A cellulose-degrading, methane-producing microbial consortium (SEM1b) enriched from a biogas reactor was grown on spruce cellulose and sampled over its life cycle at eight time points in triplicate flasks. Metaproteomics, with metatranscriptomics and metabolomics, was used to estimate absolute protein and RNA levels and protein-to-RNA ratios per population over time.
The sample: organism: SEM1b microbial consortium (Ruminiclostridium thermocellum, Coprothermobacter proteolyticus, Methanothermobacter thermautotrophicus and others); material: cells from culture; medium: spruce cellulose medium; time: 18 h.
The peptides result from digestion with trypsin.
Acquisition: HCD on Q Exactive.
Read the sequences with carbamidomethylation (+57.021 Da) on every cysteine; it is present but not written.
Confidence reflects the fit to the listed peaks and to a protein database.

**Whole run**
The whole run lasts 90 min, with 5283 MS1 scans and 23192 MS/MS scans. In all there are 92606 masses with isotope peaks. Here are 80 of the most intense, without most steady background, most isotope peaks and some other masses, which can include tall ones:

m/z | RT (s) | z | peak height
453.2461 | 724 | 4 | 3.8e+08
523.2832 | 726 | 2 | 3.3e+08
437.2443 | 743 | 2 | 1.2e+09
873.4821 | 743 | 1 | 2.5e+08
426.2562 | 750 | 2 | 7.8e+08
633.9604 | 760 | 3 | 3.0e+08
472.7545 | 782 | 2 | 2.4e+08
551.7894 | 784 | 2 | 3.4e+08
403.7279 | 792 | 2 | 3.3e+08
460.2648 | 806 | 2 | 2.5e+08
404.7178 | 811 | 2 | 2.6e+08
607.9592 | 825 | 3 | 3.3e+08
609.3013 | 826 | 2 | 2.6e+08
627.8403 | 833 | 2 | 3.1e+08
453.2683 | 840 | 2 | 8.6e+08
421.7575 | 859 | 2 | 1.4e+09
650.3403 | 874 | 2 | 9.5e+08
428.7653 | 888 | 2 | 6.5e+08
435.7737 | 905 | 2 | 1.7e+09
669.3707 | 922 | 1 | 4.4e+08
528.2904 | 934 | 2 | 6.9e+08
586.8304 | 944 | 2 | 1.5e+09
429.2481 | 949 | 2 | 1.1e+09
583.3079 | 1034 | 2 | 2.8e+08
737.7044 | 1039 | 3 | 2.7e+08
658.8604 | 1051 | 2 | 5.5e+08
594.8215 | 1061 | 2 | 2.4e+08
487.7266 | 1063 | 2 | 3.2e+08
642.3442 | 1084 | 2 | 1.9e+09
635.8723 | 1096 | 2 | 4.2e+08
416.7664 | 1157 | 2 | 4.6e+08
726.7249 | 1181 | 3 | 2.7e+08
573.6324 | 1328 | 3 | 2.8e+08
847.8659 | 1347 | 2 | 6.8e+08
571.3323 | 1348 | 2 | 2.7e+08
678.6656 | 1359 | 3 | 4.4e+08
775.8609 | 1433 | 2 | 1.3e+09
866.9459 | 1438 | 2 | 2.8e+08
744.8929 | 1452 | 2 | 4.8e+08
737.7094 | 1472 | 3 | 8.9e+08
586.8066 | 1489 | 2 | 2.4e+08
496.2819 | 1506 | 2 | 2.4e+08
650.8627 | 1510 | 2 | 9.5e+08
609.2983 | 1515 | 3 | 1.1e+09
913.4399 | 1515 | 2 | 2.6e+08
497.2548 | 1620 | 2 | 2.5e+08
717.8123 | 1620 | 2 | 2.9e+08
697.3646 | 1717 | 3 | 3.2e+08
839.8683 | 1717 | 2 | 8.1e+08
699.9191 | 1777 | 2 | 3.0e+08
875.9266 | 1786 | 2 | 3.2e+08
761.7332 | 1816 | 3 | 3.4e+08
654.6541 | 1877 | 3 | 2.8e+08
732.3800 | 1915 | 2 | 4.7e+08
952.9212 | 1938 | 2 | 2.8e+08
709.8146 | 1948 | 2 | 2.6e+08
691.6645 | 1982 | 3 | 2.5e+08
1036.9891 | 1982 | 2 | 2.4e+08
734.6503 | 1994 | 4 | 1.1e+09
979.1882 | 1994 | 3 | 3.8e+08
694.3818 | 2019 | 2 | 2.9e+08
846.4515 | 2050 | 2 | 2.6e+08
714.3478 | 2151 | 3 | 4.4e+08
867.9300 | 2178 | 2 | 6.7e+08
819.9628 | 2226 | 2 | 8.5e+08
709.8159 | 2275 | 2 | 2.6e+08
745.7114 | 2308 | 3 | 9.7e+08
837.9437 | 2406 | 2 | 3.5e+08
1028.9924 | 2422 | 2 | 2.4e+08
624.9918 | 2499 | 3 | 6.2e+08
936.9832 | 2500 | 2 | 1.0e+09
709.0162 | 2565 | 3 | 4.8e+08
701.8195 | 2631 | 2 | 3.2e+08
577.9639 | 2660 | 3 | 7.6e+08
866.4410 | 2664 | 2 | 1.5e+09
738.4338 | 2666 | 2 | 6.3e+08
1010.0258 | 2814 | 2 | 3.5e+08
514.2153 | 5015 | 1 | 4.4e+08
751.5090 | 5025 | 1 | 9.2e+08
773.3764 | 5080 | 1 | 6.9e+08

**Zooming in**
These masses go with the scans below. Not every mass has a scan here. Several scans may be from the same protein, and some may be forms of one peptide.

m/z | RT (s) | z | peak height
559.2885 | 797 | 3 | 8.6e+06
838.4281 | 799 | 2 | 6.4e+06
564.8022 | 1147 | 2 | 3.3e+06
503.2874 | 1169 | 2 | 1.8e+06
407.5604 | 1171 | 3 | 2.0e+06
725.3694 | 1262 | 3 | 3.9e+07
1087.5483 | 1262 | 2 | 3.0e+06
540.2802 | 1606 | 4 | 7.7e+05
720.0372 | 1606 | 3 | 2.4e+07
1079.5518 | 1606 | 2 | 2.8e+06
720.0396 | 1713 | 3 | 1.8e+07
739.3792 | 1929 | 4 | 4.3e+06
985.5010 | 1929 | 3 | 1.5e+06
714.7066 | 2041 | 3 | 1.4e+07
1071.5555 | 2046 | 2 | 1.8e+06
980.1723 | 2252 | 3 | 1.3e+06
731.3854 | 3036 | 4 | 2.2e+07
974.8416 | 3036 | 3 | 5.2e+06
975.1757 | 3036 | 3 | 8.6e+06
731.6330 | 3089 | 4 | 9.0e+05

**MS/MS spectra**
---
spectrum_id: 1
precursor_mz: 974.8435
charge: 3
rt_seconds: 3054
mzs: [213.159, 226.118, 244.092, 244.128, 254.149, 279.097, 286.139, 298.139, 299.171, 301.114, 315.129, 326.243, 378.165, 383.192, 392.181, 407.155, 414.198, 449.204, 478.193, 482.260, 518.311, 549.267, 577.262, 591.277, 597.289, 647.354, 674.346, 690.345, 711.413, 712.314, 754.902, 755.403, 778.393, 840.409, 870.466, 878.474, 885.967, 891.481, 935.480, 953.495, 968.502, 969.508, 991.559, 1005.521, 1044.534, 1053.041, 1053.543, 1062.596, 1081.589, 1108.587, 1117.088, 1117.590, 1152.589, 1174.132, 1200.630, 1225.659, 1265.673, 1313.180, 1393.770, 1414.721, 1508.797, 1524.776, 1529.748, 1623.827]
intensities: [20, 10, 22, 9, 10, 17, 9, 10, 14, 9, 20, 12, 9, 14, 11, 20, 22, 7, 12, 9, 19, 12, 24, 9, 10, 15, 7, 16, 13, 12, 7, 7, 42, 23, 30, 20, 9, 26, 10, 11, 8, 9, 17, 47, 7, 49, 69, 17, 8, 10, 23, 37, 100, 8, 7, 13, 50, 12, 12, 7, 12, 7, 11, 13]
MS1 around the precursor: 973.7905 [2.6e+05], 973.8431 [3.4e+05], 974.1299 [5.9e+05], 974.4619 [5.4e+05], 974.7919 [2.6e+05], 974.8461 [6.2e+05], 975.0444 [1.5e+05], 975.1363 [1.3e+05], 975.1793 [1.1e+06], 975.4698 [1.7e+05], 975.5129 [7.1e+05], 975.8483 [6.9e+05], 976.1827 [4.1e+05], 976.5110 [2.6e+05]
Matches: {"VAQDYIKPGVEVDDKIFNLMEMVIR": "99%"}
Protein: F420-non-reducing hydrogenase subunit A (mvhA, Q50783, Methanothermobacter thermautotrophicus)
Peak annotations:
213.159: int VI
244.092: int QD
244.128: int DK
254.149: int PGV
279.097: int DY
286.139: int GVE
299.171: b3
315.129: int AQD
383.192: int PGVE
392.181: int DYI
407.155: int QDY
414.198: b4
478.193: int AQDY
482.260: int PGVEV
518.311: y4
549.267: a5
577.262: b5
597.289: int PGVEVD
647.354: y5
690.345: b6
754.902: y12++
755.403: y12++ isotope
778.393: y6
885.967: b16++
891.481: y7
1005.521: y8
1044.534: y18-NH3++
1053.041: y18++
1053.543: y18++ isotope
1117.088: y19++
1117.590: y19++ isotope
1152.589: y9
1200.630: b11
1265.673: y10
1393.770: y11
1414.721: b13
1508.797: y12
1529.748: b14
1623.827: y13

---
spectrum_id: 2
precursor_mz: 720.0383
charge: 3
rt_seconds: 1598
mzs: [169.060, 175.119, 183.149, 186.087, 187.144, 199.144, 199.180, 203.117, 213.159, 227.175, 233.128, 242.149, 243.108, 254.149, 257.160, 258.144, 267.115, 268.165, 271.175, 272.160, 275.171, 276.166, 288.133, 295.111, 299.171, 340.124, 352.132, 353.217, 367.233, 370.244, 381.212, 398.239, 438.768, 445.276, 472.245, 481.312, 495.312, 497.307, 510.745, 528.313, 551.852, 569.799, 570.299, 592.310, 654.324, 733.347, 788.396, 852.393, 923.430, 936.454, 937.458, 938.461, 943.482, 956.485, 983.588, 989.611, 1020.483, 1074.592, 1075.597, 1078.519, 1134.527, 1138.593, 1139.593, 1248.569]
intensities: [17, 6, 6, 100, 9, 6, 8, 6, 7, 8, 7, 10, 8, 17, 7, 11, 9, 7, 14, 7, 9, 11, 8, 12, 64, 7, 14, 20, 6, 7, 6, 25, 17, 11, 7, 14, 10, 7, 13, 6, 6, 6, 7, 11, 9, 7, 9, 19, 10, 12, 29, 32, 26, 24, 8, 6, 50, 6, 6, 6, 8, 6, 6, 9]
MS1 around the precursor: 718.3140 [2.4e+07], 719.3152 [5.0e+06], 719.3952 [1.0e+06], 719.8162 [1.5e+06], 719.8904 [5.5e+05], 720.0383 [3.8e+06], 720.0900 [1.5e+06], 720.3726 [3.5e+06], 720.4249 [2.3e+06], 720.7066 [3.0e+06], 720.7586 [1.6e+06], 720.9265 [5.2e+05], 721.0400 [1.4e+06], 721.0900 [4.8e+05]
Matches: {"ANIVVATIQNNPAMEM(+15.99)GIQK": "95%"}
Protein: F420-non-reducing hydrogenase subunit A (mvhA, Q50783, Methanothermobacter thermautotrophicus)
Peak annotations:
169.060: b2-NH3
186.087: b2
199.144: int VV
213.159: int IV
242.149: int IQ
243.108: int QN
254.149: int VAT-H2O
257.160: y2-H2O
258.144: y2-NH3
271.175: a3
272.160: int VAT
275.171: y2
299.171: b3
370.244: y3-H2O
381.212: b4-NH3
398.239: b4
445.276: y4
497.307: b5
510.745: y9++
528.313: y5-CH4SO
592.310: y5
788.396: y7-CH4SO
852.393: y7
923.430: y8
956.485: y9-CH4SO
1020.483: y9
1134.527: y10
1248.569: y11

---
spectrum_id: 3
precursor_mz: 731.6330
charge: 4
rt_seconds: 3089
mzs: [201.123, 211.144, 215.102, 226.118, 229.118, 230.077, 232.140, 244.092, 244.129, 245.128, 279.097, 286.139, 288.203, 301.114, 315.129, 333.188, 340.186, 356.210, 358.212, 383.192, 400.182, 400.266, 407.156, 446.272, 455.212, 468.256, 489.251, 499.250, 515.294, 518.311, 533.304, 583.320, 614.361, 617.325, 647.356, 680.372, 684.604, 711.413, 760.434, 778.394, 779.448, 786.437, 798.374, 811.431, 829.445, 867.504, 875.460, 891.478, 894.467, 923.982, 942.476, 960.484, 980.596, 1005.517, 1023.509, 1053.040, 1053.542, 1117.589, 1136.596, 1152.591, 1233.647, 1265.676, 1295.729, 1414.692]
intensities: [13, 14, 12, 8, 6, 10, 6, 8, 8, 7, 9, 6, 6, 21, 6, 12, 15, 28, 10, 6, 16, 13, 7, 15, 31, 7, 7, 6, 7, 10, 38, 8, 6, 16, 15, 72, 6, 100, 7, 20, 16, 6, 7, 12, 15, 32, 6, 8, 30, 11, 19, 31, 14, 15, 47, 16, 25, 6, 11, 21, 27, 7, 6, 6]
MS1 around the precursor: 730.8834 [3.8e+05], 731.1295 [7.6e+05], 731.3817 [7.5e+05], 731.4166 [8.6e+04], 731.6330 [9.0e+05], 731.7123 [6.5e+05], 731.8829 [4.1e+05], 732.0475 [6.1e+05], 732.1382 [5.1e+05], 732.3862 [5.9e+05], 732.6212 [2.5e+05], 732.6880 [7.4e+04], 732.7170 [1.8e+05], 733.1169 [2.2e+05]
Matches: {"VAQDYIKPGVEVDDKIFNLMEMVIR at M+1": "90%"}
Protein: F420-non-reducing hydrogenase subunit A (mvhA, Q50783, Methanothermobacter thermautotrophicus)
Peak annotations:
288.203: y2
518.311: y4
647.356: y5
778.394: y6
875.460: y22+++
891.478: y7
1005.517: y8
1053.040: y18++
1053.542: y18++ isotope
1152.591: y9
1265.676: y10

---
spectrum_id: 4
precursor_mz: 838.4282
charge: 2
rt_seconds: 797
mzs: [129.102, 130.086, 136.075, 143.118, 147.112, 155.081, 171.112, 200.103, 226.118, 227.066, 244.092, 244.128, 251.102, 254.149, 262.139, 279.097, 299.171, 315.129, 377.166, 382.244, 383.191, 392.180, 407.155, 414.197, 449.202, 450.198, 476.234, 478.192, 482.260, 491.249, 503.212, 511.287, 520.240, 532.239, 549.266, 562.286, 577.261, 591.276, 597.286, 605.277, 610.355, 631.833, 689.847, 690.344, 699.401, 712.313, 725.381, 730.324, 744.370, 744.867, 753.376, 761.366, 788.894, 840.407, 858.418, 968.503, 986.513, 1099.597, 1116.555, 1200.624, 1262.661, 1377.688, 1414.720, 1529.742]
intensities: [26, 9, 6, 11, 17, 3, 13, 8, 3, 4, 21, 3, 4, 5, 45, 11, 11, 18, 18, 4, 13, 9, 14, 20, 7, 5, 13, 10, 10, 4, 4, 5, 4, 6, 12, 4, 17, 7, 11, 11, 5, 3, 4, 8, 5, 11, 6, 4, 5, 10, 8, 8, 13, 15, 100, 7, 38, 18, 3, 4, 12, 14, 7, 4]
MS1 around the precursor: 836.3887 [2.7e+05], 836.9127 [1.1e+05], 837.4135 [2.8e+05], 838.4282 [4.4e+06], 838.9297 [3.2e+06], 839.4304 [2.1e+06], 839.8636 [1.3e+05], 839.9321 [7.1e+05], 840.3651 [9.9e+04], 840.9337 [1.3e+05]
Against scan 1, this peptide measures about 1246.67 Da lighter. Recurring here: scan 1's b3, b4, b5, b6, b11, b13 and b14. Shifted by that mass: scan 1's y13 to 377.166 (y3 here).
Matches: {"VAQDYIKPGVEVDDK": "99%"}
Protein: F420-non-reducing hydrogenase subunit A (mvhA, Q50783, Methanothermobacter thermautotrophicus)
Peak annotations:
129.102: y1-H2O
130.086: y1-NH3
136.075: imm Y
143.118: a2
147.112: y1
155.081: int PG
171.112: b2
200.103: int AQ
244.092: int QD
244.128: y2-H2O
251.102: int DY-CO
254.149: int PGV
262.139: y2
279.097: int DY
299.171: b3
315.129: int AQD
377.166: y3
382.244: int KPGV
383.191: int PGVE
392.180: int DYI
407.155: int QDY
414.197: b4
476.234: y4
478.192: int AQDY
482.260: int PGVEV
520.240: int QDYI
549.266: a5
577.261: b5
597.286: int PGVEVD
605.277: y5
631.833: y11++
690.344: b6
744.370: y13-H2O++
744.867: y13-NH3++
753.376: y13++
761.366: y7
788.894: y14++
840.407: y8-H2O
858.418: y8
968.503: y9-H2O
986.513: y9
1099.597: y10
1200.624: b11
1262.661: y11
1377.688: y12
1414.720: b13
1529.742: b14

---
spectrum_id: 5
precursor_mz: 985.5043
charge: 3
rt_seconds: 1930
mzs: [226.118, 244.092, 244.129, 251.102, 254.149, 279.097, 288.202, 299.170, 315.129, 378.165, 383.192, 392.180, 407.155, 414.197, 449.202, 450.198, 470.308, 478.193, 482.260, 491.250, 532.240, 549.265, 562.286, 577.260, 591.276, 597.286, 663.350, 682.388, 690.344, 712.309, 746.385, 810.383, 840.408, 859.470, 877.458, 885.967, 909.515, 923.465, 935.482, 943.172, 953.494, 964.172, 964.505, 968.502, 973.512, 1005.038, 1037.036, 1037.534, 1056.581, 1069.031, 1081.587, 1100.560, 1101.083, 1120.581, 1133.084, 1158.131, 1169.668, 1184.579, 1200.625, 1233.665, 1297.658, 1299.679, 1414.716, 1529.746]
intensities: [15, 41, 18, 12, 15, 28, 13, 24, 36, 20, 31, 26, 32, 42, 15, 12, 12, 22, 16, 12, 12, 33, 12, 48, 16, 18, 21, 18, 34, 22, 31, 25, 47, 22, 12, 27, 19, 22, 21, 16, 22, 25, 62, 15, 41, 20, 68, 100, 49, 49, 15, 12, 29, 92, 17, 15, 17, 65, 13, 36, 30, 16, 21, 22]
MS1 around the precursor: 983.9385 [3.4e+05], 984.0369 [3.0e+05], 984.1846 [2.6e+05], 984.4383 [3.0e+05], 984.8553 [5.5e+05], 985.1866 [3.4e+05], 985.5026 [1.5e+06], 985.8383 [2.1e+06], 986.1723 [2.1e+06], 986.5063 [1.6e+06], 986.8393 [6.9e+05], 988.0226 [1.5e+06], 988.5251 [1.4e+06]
Compared with scan 1, the neutral mass is about 31.98 Da heavier. The peaks in common include scan 1's b3, b4, b5, b6, b11, b13, b14 and b16++. Shifted by that mass, divided by the ion's charge: that scan's y6 to 810.383, y7 to 923.465, y9 to 1184.579, y10 to 1297.658, y18++ to 1069.031.
Matches: {"VAQDYIKPGVEVDDKIFNLM(+15.99)EM(+15.99)VIR": "99%"}
Protein: F420-non-reducing hydrogenase subunit A (mvhA, Q50783, Methanothermobacter thermautotrophicus)
Peak annotations:
254.149: int PGV
288.202: y2
299.170: b3
315.129: int AQD
383.192: int PGVE
392.180: int DYI
407.155: int QDY
414.197: b4
470.308: y4-CH4SO
478.193: int AQDY
482.260: int PGVEV
549.265: a5
577.260: b5
597.286: int PGVEVD
663.350: y5
690.344: b6
746.385: y6-CH4SO
810.383: y6
859.470: y7-CH4SO
877.458: b16-NH3++
885.967: b16++
923.465: y7
964.172: parent-CH4SO+++
964.505: parent-CH4SO+++ isotope
973.512: y8-CH4SO
1037.036: y18-CH4SO++
1037.534: y18-CH4SO++ isotope
1069.031: y18++
1101.083: y19-CH4SO++
1120.581: y9-CH4SO
1133.084: y19++
1184.579: y9
1200.625: b11
1233.665: y10-CH4SO
1297.658: y10
1414.716: b13
1529.746: b14

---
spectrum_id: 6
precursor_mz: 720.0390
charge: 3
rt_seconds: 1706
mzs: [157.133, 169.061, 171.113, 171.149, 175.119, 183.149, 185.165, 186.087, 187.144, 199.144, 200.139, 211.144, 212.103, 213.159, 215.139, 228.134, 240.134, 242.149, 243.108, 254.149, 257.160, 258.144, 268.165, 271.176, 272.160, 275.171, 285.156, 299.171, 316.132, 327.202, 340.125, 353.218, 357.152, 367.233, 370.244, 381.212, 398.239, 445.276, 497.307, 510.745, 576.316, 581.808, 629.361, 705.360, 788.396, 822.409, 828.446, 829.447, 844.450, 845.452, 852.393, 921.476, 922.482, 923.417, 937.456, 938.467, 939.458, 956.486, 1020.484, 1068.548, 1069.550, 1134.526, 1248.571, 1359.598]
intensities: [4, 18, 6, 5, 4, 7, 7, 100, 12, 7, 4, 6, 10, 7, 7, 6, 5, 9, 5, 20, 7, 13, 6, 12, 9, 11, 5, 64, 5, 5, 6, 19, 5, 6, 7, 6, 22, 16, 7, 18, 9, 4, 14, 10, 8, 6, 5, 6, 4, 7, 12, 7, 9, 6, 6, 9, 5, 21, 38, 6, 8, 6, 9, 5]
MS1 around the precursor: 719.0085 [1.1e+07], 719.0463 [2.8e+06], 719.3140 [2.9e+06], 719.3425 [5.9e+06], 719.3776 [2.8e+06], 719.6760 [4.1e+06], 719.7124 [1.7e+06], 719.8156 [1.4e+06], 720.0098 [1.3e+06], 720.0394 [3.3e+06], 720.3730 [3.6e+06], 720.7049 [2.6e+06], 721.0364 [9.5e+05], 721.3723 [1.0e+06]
Same precursor as scan 2, but 2 min later. A modification may sit on another residue here, which would move the fragments between the two sites. Shared peaks include scan 2's b5, y2, y4, y7, y9, y9++, y10 and y11.
Matches: {"ANIVVATIQNNPAM(+15.99)EMGIQK": "99%"}
Protein: F420-non-reducing hydrogenase subunit A (mvhA, Q50783, Methanothermobacter thermautotrophicus)
Peak annotations:
169.061: b2-NH3
171.113: int VA
171.149: int VV-CO
185.165: int IV-CO
186.087: b2
187.144: int TI-CO
199.144: int VV
200.139: int NI-CO
212.103: int NP
213.159: int IV
215.139: int TI
228.134: int NI
242.149: int IQ
243.108: int QN
254.149: int VAT-H2O
257.160: y2-H2O
258.144: y2-NH3
271.176: a3
272.160: int VAT
275.171: y2
299.171: b3
316.132: int PAM(+15.99)
327.202: int NIV
357.152: int QNN
370.244: y3-H2O
381.212: b4-NH3
398.239: b4
445.276: y4
497.307: b5
510.745: y9++
576.316: y5
705.360: y6
788.396: y7-CH4SO
852.393: y7
956.486: y9-CH4SO
1020.484: y9
1134.526: y10
1248.571: y11
1359.598: y12-NH3

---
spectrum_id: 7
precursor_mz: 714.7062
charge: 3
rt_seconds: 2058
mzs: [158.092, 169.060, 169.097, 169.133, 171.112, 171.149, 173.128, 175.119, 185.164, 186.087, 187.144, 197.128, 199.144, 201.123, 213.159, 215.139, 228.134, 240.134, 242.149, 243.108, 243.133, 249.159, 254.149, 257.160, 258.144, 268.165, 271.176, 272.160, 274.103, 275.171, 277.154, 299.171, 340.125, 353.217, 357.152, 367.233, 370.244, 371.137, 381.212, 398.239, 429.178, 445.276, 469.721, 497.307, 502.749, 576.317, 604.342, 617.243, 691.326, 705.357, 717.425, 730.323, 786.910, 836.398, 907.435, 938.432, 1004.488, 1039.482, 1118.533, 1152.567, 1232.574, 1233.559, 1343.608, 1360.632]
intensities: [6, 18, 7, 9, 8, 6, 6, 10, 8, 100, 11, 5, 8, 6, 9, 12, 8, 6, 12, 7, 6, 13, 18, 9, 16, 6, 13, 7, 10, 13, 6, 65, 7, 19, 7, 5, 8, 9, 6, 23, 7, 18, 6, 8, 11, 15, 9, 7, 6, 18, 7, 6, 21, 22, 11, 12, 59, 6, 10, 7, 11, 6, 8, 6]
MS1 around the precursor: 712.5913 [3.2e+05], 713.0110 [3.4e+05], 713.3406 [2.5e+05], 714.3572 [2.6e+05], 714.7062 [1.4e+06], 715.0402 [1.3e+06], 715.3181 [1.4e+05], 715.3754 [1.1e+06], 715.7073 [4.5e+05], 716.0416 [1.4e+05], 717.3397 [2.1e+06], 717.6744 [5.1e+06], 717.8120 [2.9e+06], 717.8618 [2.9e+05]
Relative to scan 2, this peptide measures about 16.00 Da lighter. Recurring here: that scan's b2, b3, b4, b5, y2 and y4. Shifted by that mass, divided by the ion's charge: that scan's y5 to 576.317, y7 to 836.398, y8 to 907.435, y9 to 1004.488, y9++ to 502.749.
Matches: {"ANIVVATIQNNPAMEMGIQK": "99%"}
Protein: F420-non-reducing hydrogenase subunit A (mvhA, Q50783, Methanothermobacter thermautotrophicus)
Peak annotations:
158.092: a2
169.060: b2-NH3
169.097: int PA
171.112: int VA
171.149: int VV-CO
185.164: int IV-CO
186.087: b2
187.144: int TI-CO
197.128: int TI-H2O
199.144: int VV
213.159: int IV
215.139: int TI
228.134: int NI
242.149: int IQ
243.108: int QN
254.149: int VAT-H2O
257.160: y2-H2O
258.144: y2-NH3
271.176: a3
272.160: int VAT
275.171: y2
299.171: b3
357.152: int QNN
370.244: y3-H2O
381.212: b4-NH3
398.239: b4
429.178: int PAME
445.276: y4
497.307: b5
502.749: y9++
576.317: y5
617.243: int PAMEMG
705.357: y6
836.398: y7
907.435: y8
1004.488: y9
1118.533: y10
1232.574: y11
1343.608: y12-NH3
1360.632: y12

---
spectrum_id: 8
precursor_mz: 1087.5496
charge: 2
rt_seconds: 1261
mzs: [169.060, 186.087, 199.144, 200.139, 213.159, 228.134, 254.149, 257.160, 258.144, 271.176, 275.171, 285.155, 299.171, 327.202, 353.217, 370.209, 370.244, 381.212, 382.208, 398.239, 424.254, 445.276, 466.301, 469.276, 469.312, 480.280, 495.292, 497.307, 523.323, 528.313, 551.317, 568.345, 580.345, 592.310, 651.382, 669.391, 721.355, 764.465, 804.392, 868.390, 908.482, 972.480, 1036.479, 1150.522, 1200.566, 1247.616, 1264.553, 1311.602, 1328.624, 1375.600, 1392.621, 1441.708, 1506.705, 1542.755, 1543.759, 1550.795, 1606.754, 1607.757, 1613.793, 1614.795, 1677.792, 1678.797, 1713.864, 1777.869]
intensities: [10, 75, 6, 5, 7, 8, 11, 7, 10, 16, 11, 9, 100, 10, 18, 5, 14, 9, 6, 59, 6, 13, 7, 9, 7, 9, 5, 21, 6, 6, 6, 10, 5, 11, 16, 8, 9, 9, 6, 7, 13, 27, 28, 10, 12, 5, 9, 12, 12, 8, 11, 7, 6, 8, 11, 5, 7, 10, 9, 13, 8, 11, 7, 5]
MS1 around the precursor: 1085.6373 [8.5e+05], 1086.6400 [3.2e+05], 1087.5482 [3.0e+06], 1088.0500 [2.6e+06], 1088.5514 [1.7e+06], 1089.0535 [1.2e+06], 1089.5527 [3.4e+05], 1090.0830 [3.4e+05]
Against scan 6, this peptide measures about 15.99 Da heavier. Shared peaks include scan 6's b2, b3, b4, b5, y2 and y4. Moved by the same mass: scan 6's y5 to 592.310, y6 to 721.355, y7 to 868.390, y9 to 1036.479, y10 to 1150.522.
Matches: {"ANIVVATIQNNPAM(+15.99)EM(+15.99)GIQK": "99%"}
Protein: F420-non-reducing hydrogenase subunit A (mvhA, Q50783, Methanothermobacter thermautotrophicus)
Peak annotations:
169.060: b2-NH3
186.087: b2
199.144: int VV
200.139: int NI-CO
213.159: int IV
228.134: int NI
257.160: y2-H2O
258.144: y2-NH3
271.176: a3
275.171: y2
299.171: b3
327.202: int NIV
370.244: y3-H2O
381.212: b4-NH3
398.239: b4
445.276: y4
469.312: a5
480.280: b5-NH3
497.307: b5
528.313: y5-CH4SO
551.317: b6-NH3
568.345: b6
592.310: y5
651.382: b7-H2O
669.391: b7
721.355: y6
764.465: b8-H2O
804.392: y7-CH4SO
868.390: y7
972.480: y9-CH4SO
1036.479: y9
1150.522: y10
1200.566: y11-CH4SO
1264.553: y11
1328.624: y12-CH4SO
1375.600: y12-NH3
1392.621: y12
1441.708: y13-CH4SO
1542.755: y14-CH4SO
1543.759: y14-CH4SO isotope
1606.754: y14
1607.757: y14 isotope
1613.793: y15-CH4SO
1614.795: y15-CH4SO isotope
1677.792: y15
1678.797: y15 isotope

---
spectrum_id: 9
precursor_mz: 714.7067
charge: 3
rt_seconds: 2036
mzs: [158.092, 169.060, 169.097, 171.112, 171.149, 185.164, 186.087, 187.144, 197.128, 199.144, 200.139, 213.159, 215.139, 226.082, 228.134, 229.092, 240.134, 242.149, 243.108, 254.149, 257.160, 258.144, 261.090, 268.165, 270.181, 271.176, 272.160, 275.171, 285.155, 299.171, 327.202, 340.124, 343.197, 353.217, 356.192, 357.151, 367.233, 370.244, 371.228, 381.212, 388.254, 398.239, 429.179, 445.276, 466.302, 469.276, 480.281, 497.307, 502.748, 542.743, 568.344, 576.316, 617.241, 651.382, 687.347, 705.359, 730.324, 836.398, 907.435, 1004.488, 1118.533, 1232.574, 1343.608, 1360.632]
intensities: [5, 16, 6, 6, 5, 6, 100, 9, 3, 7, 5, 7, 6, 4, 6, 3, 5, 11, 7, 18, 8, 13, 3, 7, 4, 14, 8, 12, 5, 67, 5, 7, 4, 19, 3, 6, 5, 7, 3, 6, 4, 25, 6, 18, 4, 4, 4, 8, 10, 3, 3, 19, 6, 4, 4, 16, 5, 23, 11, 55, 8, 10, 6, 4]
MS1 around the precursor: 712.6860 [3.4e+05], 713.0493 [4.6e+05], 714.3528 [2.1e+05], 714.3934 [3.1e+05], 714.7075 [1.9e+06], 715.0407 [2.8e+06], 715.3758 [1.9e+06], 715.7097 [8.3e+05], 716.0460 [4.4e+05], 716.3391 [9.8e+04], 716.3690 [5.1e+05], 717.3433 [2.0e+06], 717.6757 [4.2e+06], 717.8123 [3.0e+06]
The same precursor as scan 7 and at about the same time. Shared peaks include that scan's y6, y7, y8, y9, y9++, y10, y11 and y12.
Matches: {"ANIVVATIQNNPAMEMGIQK": "99%"}
Protein: F420-non-reducing hydrogenase subunit A (mvhA, Q50783, Methanothermobacter thermautotrophicus)
Peak annotations:
158.092: a2
169.060: b2-NH3
169.097: int PA
171.112: int VA
171.149: int VV-CO
185.164: int IV-CO
186.087: b2
187.144: int TI-CO
197.128: int TI-H2O
199.144: int VV
200.139: int NI-CO
213.159: int IV
215.139: int TI
228.134: int NI
229.092: int NN
242.149: int IQ
243.108: int QN
254.149: int VAT-H2O
257.160: y2-H2O
258.144: y2-NH3
261.090: int ME
270.181: int VVA
271.176: a3
272.160: int VAT
275.171: y2
299.171: b3
327.202: int NIV
343.197: int TIQ
356.192: int IQN
357.151: int QNN
370.244: y3-H2O
371.228: y3-NH3
381.212: b4-NH3
388.254: y3
398.239: b4
429.179: int PAME
445.276: y4
480.281: b5-NH3
497.307: b5
502.748: y9++
568.344: b6
576.316: y5
617.241: int PAMEMG
651.382: b7-H2O
687.347: y6-H2O
705.359: y6
836.398: y7
907.435: y8
1004.488: y9
1118.533: y10
1232.574: y11
1343.608: y12-NH3
1360.632: y12

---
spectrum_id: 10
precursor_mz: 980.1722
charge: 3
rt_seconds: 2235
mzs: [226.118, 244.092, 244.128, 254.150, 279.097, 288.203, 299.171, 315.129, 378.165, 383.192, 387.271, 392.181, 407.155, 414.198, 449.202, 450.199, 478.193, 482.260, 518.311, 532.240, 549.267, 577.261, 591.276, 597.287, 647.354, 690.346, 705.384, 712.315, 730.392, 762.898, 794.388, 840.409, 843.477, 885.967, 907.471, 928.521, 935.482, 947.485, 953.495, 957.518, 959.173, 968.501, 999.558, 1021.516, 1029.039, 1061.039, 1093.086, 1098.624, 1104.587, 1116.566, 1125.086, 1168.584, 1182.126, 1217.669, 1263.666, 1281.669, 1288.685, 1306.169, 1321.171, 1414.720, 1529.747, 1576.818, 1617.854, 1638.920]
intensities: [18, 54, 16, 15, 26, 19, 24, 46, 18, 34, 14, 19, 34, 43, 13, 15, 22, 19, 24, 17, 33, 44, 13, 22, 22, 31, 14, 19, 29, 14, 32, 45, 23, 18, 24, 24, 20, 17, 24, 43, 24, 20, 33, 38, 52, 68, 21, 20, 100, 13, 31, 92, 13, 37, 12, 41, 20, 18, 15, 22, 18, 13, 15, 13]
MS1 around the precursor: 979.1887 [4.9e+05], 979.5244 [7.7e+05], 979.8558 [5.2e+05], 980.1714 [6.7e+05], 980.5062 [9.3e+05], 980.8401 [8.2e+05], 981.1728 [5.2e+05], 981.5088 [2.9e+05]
Against scan 5, this peptide measures about 16.00 Da lighter. Recurring here: that scan's b3, b4, b5, b6, b13, b14, b16++ and y2. Shifted by that mass: scan 5's y5 to 647.354, y6 to 794.388, y7 to 907.471, y9 to 1168.584, y10 to 1281.669.
Matches: {"VAQDYIKPGVEVDDKIFNLM(+15.99)EMVIR": "99%"}
Protein: F420-non-reducing hydrogenase subunit A (mvhA, Q50783, Methanothermobacter thermautotrophicus)
Peak annotations:
254.150: int PGV
288.203: y2
299.171: b3
315.129: int AQD
383.192: int PGVE
387.271: y3
392.181: int DYI
407.155: int QDY
414.198: b4
478.193: int AQDY
482.260: int PGVEV
518.311: y4
549.267: a5
577.261: b5
597.287: int PGVEVD
647.354: y5
690.346: b6
705.384: y11++
730.392: y6-CH4SO
762.898: y12++
794.388: y6
843.477: y7-CH4SO
885.967: b16++
907.471: y7
957.518: y8-CH4SO
1021.516: y8
1029.039: y18-CH4SO++
1061.039: y18++
1093.086: y19-CH4SO++
1104.587: y9-CH4SO
1116.566: y19-NH3++
1125.086: y19++
1168.584: y9
1217.669: y10-CH4SO
1263.666: y10-H2O
1281.669: y10
1414.720: b13
1529.747: b14

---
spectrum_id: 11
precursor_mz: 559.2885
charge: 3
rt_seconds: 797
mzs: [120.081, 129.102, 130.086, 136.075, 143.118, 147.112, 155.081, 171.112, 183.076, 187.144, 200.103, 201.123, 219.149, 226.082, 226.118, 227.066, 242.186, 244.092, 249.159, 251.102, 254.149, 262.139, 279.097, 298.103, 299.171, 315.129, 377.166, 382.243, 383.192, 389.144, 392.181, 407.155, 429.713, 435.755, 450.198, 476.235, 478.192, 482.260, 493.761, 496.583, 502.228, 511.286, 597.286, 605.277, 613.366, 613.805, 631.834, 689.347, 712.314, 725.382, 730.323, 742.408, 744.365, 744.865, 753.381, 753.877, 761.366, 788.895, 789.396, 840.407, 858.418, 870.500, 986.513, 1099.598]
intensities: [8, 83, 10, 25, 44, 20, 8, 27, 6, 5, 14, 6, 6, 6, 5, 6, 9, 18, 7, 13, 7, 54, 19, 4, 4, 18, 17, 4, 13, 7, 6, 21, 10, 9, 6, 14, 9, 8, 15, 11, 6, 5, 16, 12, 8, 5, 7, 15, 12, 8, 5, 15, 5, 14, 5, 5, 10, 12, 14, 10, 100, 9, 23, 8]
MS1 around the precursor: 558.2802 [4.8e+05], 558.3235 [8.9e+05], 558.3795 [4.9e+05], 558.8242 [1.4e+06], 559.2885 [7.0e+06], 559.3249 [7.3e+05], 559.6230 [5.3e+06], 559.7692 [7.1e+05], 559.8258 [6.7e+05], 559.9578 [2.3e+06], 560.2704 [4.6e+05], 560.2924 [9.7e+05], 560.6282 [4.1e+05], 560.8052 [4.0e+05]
The same neutral mass as scan 4, in a different charge state and at about the same time. Recurring here: scan 4's y5, y7, y8, y9, y10, y11++, y13++ and y14++.
Matches: {"VAQDYIKPGVEVDDK": "99%"}
Protein: F420-non-reducing hydrogenase subunit A (mvhA, Q50783, Methanothermobacter thermautotrophicus)
Peak annotations:
129.102: y1-H2O
130.086: y1-NH3
136.075: imm Y
143.118: a2
147.112: y1
155.081: int PG
171.112: b2
200.103: int AQ
242.186: int IK
244.092: int QD
251.102: int DY-CO
254.149: int PGV
262.139: y2
279.097: int DY
299.171: b3
315.129: int AQD
377.166: y3
382.243: int KPGV
383.192: int PGVE
392.181: int DYI
407.155: int QDY
429.713: y8++
476.235: y4
478.192: int AQDY
482.260: int PGVEV
493.761: y9++
597.286: int PGVEVD
605.277: y5
631.834: y11++
689.347: y12++
744.365: y13-H2O++
744.865: y13-NH3++
753.381: y13++
753.877: y13++ isotope
761.366: y7
788.895: y14++
789.396: y14++ isotope
840.407: y8-H2O
858.418: y8
986.513: y9
1099.598: y10

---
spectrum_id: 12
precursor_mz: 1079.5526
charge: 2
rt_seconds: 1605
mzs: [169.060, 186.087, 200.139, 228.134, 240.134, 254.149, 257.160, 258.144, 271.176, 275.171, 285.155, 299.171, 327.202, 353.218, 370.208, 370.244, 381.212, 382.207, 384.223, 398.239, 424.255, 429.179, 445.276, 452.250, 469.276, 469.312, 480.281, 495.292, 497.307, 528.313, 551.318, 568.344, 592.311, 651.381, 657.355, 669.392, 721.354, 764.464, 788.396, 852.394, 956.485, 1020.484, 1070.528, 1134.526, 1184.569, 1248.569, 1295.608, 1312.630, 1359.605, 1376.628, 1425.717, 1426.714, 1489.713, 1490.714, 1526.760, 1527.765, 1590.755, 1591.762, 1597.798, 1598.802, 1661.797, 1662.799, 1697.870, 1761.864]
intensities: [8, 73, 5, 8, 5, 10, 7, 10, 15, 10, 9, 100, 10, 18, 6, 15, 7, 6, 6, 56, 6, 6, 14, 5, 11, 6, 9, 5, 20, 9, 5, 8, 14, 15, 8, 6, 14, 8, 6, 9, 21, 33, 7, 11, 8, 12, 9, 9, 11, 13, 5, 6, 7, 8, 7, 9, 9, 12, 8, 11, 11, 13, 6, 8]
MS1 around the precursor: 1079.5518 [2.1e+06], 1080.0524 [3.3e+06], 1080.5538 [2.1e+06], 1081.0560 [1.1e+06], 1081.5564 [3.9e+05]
The same neutral mass as scan 2, at another charge and at about the same time. Shared peaks include that scan's b5, y2, y4, y5, y7, y9, y10 and y11.
Matches: {"ANIVVATIQNNPAMEM(+15.99)GIQK": "99%"}
Protein: F420-non-reducing hydrogenase subunit A (mvhA, Q50783, Methanothermobacter thermautotrophicus)
Peak annotations:
169.060: b2-NH3
186.087: b2
200.139: int NI-CO
228.134: int NI
257.160: y2-H2O
258.144: y2-NH3
271.176: a3
275.171: y2
299.171: b3
327.202: int NIV
370.244: y3-H2O
381.212: b4-NH3
398.239: b4
429.179: int PAME
445.276: y4
469.312: a5
480.281: b5-NH3
497.307: b5
528.313: y5-CH4SO
551.318: b6-NH3
568.344: b6
592.311: y5
651.381: b7-H2O
657.355: y6-CH4SO
669.392: b7
721.354: y6
764.464: b8-H2O
788.396: y7-CH4SO
852.394: y7
956.485: y9-CH4SO
1020.484: y9
1070.528: y10-CH4SO
1134.526: y10
1184.569: y11-CH4SO
1248.569: y11
1312.630: y12-CH4SO
1359.605: y12-NH3
1376.628: y12
1425.717: y13-CH4SO
1426.714: y13-CH4SO isotope
1489.713: y13
1490.714: y13 isotope
1526.760: y14-CH4SO
1527.765: y14-CH4SO isotope
1590.755: y14
1591.762: y14 isotope
1597.798: y15-CH4SO
1598.802: y15-CH4SO isotope
1661.797: y15
1662.799: y15 isotope

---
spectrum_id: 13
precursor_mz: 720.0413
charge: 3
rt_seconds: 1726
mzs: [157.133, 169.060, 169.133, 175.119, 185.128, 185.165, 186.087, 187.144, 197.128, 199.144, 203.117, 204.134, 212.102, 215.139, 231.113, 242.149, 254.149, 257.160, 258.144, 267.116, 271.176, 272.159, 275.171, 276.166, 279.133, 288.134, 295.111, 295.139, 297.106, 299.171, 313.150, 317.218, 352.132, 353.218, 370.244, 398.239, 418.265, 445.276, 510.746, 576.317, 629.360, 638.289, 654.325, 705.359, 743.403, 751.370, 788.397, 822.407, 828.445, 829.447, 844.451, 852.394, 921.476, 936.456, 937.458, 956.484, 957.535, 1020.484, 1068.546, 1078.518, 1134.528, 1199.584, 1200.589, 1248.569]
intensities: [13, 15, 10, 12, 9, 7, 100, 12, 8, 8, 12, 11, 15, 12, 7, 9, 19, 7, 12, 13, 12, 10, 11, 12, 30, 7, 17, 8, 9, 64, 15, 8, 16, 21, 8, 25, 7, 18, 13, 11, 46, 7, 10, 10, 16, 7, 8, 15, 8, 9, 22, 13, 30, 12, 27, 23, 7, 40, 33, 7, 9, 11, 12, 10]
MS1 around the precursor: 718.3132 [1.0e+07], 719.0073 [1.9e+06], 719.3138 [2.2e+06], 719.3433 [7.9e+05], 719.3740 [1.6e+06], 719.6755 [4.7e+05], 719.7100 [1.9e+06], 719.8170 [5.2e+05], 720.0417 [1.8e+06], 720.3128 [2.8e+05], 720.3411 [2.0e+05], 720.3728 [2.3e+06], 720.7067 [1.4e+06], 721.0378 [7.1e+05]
Same precursor as scan 6 and at about the same time. The peaks in common include that scan's y4, y5, y6, y7, y9, y9++, y10 and y11.
Matches: {"ANIVVATIQNNPAM(+15.99)EMGIQK": "99%"}
Protein: F420-non-reducing hydrogenase subunit A (mvhA, Q50783, Methanothermobacter thermautotrophicus)
Peak annotations:
169.060: b2-NH3
186.087: b2
254.149: int VAT-H2O
257.160: y2-H2O
258.144: y2-NH3
271.176: a3
272.159: int VAT
275.171: y2
299.171: b3
370.244: y3-H2O
398.239: b4
445.276: y4
510.746: y9++
576.317: y5
705.359: y6
788.397: y7-CH4SO
852.394: y7
956.484: y9-CH4SO
1020.484: y9
1134.528: y10
1248.569: y11

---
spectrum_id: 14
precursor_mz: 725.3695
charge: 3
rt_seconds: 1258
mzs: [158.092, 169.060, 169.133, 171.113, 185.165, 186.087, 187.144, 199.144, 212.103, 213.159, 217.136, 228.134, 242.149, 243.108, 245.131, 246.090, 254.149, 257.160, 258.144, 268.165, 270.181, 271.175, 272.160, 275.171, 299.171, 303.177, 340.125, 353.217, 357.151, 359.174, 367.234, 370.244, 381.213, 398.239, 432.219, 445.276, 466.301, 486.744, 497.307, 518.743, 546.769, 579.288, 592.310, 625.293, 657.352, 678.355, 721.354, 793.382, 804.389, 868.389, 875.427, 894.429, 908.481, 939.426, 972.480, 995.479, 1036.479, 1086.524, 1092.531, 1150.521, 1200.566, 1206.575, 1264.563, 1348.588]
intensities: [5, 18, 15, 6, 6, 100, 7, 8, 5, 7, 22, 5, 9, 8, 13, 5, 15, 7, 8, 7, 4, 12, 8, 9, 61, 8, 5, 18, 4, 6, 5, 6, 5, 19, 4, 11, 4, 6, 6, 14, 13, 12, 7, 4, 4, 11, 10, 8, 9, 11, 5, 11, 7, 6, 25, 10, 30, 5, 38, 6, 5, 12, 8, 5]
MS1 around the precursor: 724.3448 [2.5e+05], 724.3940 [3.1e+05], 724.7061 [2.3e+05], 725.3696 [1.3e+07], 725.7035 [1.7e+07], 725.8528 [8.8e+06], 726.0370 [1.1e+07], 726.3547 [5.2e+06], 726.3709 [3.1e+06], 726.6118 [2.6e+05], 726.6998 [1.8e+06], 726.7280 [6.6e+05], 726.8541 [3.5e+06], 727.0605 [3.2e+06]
Same neutral mass as scan 8, in a different charge state and at about the same time. The peaks in common include that scan's y2, y4, y5, y6, y7, y9, y10 and y11.
Matches: {"ANIVVATIQNNPAM(+15.99)EM(+15.99)GIQK": "99%"}
Protein: F420-non-reducing hydrogenase subunit A (mvhA, Q50783, Methanothermobacter thermautotrophicus)
Peak annotations:
158.092: a2
169.060: b2-NH3
171.113: int VA
185.165: int IV-CO
186.087: b2
199.144: int VV
212.103: int NP
213.159: int IV
228.134: int NI
242.149: int IQ
243.108: int QN
254.149: int VAT-H2O
257.160: y2-H2O
258.144: y2-NH3
270.181: int VVA
271.175: a3
272.160: int VAT
275.171: y2
299.171: b3
357.151: int QNN
370.244: y3-H2O
381.213: b4-NH3
398.239: b4
445.276: y4
486.744: y9-CH4SO++
497.307: b5
518.743: y9++
592.310: y5
657.352: y6-CH4SO
721.354: y6
804.389: y7-CH4SO
868.389: y7
875.427: y8-CH4SO
939.426: y8
972.480: y9-CH4SO
1036.479: y9
1086.524: y10-CH4SO
1150.521: y10
1200.566: y11-CH4SO
1264.563: y11

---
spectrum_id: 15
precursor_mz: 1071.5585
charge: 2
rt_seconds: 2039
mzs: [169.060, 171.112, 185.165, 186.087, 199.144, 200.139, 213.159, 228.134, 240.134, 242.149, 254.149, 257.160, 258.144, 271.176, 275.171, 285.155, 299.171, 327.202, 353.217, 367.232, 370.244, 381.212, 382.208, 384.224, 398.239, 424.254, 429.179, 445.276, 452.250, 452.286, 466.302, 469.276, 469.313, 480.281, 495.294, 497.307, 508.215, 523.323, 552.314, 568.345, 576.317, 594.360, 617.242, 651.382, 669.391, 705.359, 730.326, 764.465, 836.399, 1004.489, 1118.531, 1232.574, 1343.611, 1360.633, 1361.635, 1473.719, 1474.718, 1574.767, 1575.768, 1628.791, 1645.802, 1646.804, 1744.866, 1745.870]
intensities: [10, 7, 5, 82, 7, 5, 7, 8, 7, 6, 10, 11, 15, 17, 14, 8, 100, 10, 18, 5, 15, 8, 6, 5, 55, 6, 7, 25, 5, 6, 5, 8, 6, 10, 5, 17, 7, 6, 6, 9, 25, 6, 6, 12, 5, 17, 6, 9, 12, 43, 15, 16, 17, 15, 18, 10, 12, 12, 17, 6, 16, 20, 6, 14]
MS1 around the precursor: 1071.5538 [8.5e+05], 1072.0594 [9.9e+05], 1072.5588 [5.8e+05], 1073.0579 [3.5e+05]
Same neutral mass as scan 9, in a different charge state and at about the same time. The peaks in common include scan 9's y4, y5, y6, y7, y9, y10, y11 and y12.
Matches: {"ANIVVATIQNNPAMEMGIQK": "99%"}
Protein: F420-non-reducing hydrogenase subunit A (mvhA, Q50783, Methanothermobacter thermautotrophicus)
Peak annotations:
169.060: b2-NH3
171.112: int VA
185.165: int IV-CO
186.087: b2
199.144: int VV
200.139: int NI-CO
213.159: int IV
228.134: int NI
242.149: int IQ
257.160: y2-H2O
258.144: y2-NH3
271.176: a3
275.171: y2
299.171: b3
327.202: int NIV
370.244: y3-H2O
381.212: b4-NH3
398.239: b4
429.179: int PAME
445.276: y4
469.313: a5
480.281: b5-NH3
497.307: b5
568.345: b6
576.317: y5
617.242: int PAMEMG
651.382: b7-H2O
669.391: b7
705.359: y6
764.465: b8-H2O
836.399: y7
1004.489: y9
1118.531: y10
1232.574: y11
1343.611: y12-NH3
1360.633: y12
1361.635: y12 isotope
1473.719: y13
1474.718: y13 isotope
1574.767: y14
1575.768: y14 isotope
1645.802: y15
1646.804: y15 isotope
1744.866: y16

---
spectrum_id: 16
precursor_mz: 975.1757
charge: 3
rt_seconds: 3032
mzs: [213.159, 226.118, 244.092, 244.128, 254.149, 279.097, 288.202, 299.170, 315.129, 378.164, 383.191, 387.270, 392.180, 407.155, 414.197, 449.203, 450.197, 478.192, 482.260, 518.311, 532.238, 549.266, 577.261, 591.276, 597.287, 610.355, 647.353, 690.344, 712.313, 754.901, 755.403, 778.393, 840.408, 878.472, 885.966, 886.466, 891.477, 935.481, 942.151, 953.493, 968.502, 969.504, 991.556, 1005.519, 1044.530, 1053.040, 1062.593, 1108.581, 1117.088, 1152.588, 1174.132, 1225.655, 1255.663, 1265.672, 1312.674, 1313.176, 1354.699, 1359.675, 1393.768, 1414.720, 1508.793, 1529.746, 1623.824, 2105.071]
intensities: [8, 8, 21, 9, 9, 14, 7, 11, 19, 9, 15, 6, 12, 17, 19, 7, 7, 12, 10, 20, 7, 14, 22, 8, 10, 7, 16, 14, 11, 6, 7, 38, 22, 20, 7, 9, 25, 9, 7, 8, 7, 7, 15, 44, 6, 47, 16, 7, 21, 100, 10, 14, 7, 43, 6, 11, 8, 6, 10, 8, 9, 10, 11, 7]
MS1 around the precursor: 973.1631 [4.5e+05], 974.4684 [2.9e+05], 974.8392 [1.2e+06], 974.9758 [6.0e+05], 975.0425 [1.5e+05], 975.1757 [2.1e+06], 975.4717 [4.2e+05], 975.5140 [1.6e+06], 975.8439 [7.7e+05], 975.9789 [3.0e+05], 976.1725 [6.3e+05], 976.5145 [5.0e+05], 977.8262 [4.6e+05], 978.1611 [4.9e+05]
Matches: {"VAQDYIKPGVEVDDKIFNLMEMVIR at M+1": "99%"}
Protein: F420-non-reducing hydrogenase subunit A (mvhA, Q50783, Methanothermobacter thermautotrophicus)
Peak annotations:
213.159: int VI
244.092: int QD
244.128: int DK
254.149: int PGV
279.097: int DY
288.202: y2
299.170: b3
315.129: int AQD
383.191: int PGVE
387.270: y3
392.180: int DYI
407.155: int QDY
414.197: b4
478.192: int AQDY
482.260: int PGVEV
518.311: y4
549.266: a5
577.261: b5
597.287: int PGVEVD
647.353: y5
690.344: b6
754.901: y12++
755.403: y12++ isotope
778.393: y6
885.966: b16++
886.466: b16++ isotope
891.477: y7
1005.519: y8
1044.530: y18-NH3++
1053.040: y18++
1108.581: y19-NH3++
1117.088: y19++
1152.588: y9
1265.672: y10
1312.674: y22++
1313.176: y22++ isotope
1393.768: y11
1414.720: b13
1508.793: y12
1529.746: b14
1623.824: y13
2105.071: y18

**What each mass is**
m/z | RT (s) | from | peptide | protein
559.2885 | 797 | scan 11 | VAQDYIKPGVEVDDK | mvhA
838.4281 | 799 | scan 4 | VAQDYIKPGVEVDDK | mvhA
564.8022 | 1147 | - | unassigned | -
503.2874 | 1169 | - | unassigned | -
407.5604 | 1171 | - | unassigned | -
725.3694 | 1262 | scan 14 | ANIVVATIQNNPAM(+15.99)EM(+15.99)GIQK | mvhA
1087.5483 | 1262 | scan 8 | ANIVVATIQNNPAM(+15.99)EM(+15.99)GIQK | mvhA
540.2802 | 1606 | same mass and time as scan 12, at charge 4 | ANIVVATIQNNPAMEM(+15.99)GIQK | mvhA
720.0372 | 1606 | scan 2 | ANIVVATIQNNPAMEM(+15.99)GIQK | mvhA
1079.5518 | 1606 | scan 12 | ANIVVATIQNNPAMEM(+15.99)GIQK | mvhA
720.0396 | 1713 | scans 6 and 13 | ANIVVATIQNNPAM(+15.99)EMGIQK | mvhA
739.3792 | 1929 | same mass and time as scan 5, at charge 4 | VAQDYIKPGVEVDDKIFNLM(+15.99)EM(+15.99)VIR | mvhA
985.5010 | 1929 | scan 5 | VAQDYIKPGVEVDDKIFNLM(+15.99)EM(+15.99)VIR | mvhA
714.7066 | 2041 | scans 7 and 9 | ANIVVATIQNNPAMEMGIQK | mvhA
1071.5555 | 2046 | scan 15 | ANIVVATIQNNPAMEMGIQK | mvhA
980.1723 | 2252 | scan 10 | VAQDYIKPGVEVDDKIFNLM(+15.99)EMVIR | mvhA
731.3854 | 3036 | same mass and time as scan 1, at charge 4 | VAQDYIKPGVEVDDKIFNLMEMVIR | mvhA
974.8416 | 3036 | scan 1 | VAQDYIKPGVEVDDKIFNLMEMVIR | mvhA
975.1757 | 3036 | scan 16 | VAQDYIKPGVEVDDKIFNLMEMVIR at M+1 | mvhA
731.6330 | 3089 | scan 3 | VAQDYIKPGVEVDDKIFNLMEMVIR at M+1 | mvhA

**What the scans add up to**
- Scans 1, 2, 3, 4, 5, 6, 7, 8, 9, 10, 11, 12, 13, 14, 15 and 16: 3 peptides of F420-non-reducing hydrogenase subunit A (mvhA, Q50783, Methanothermobacter thermautotrophicus). These scans cover residues 393-437 of its 472 residues.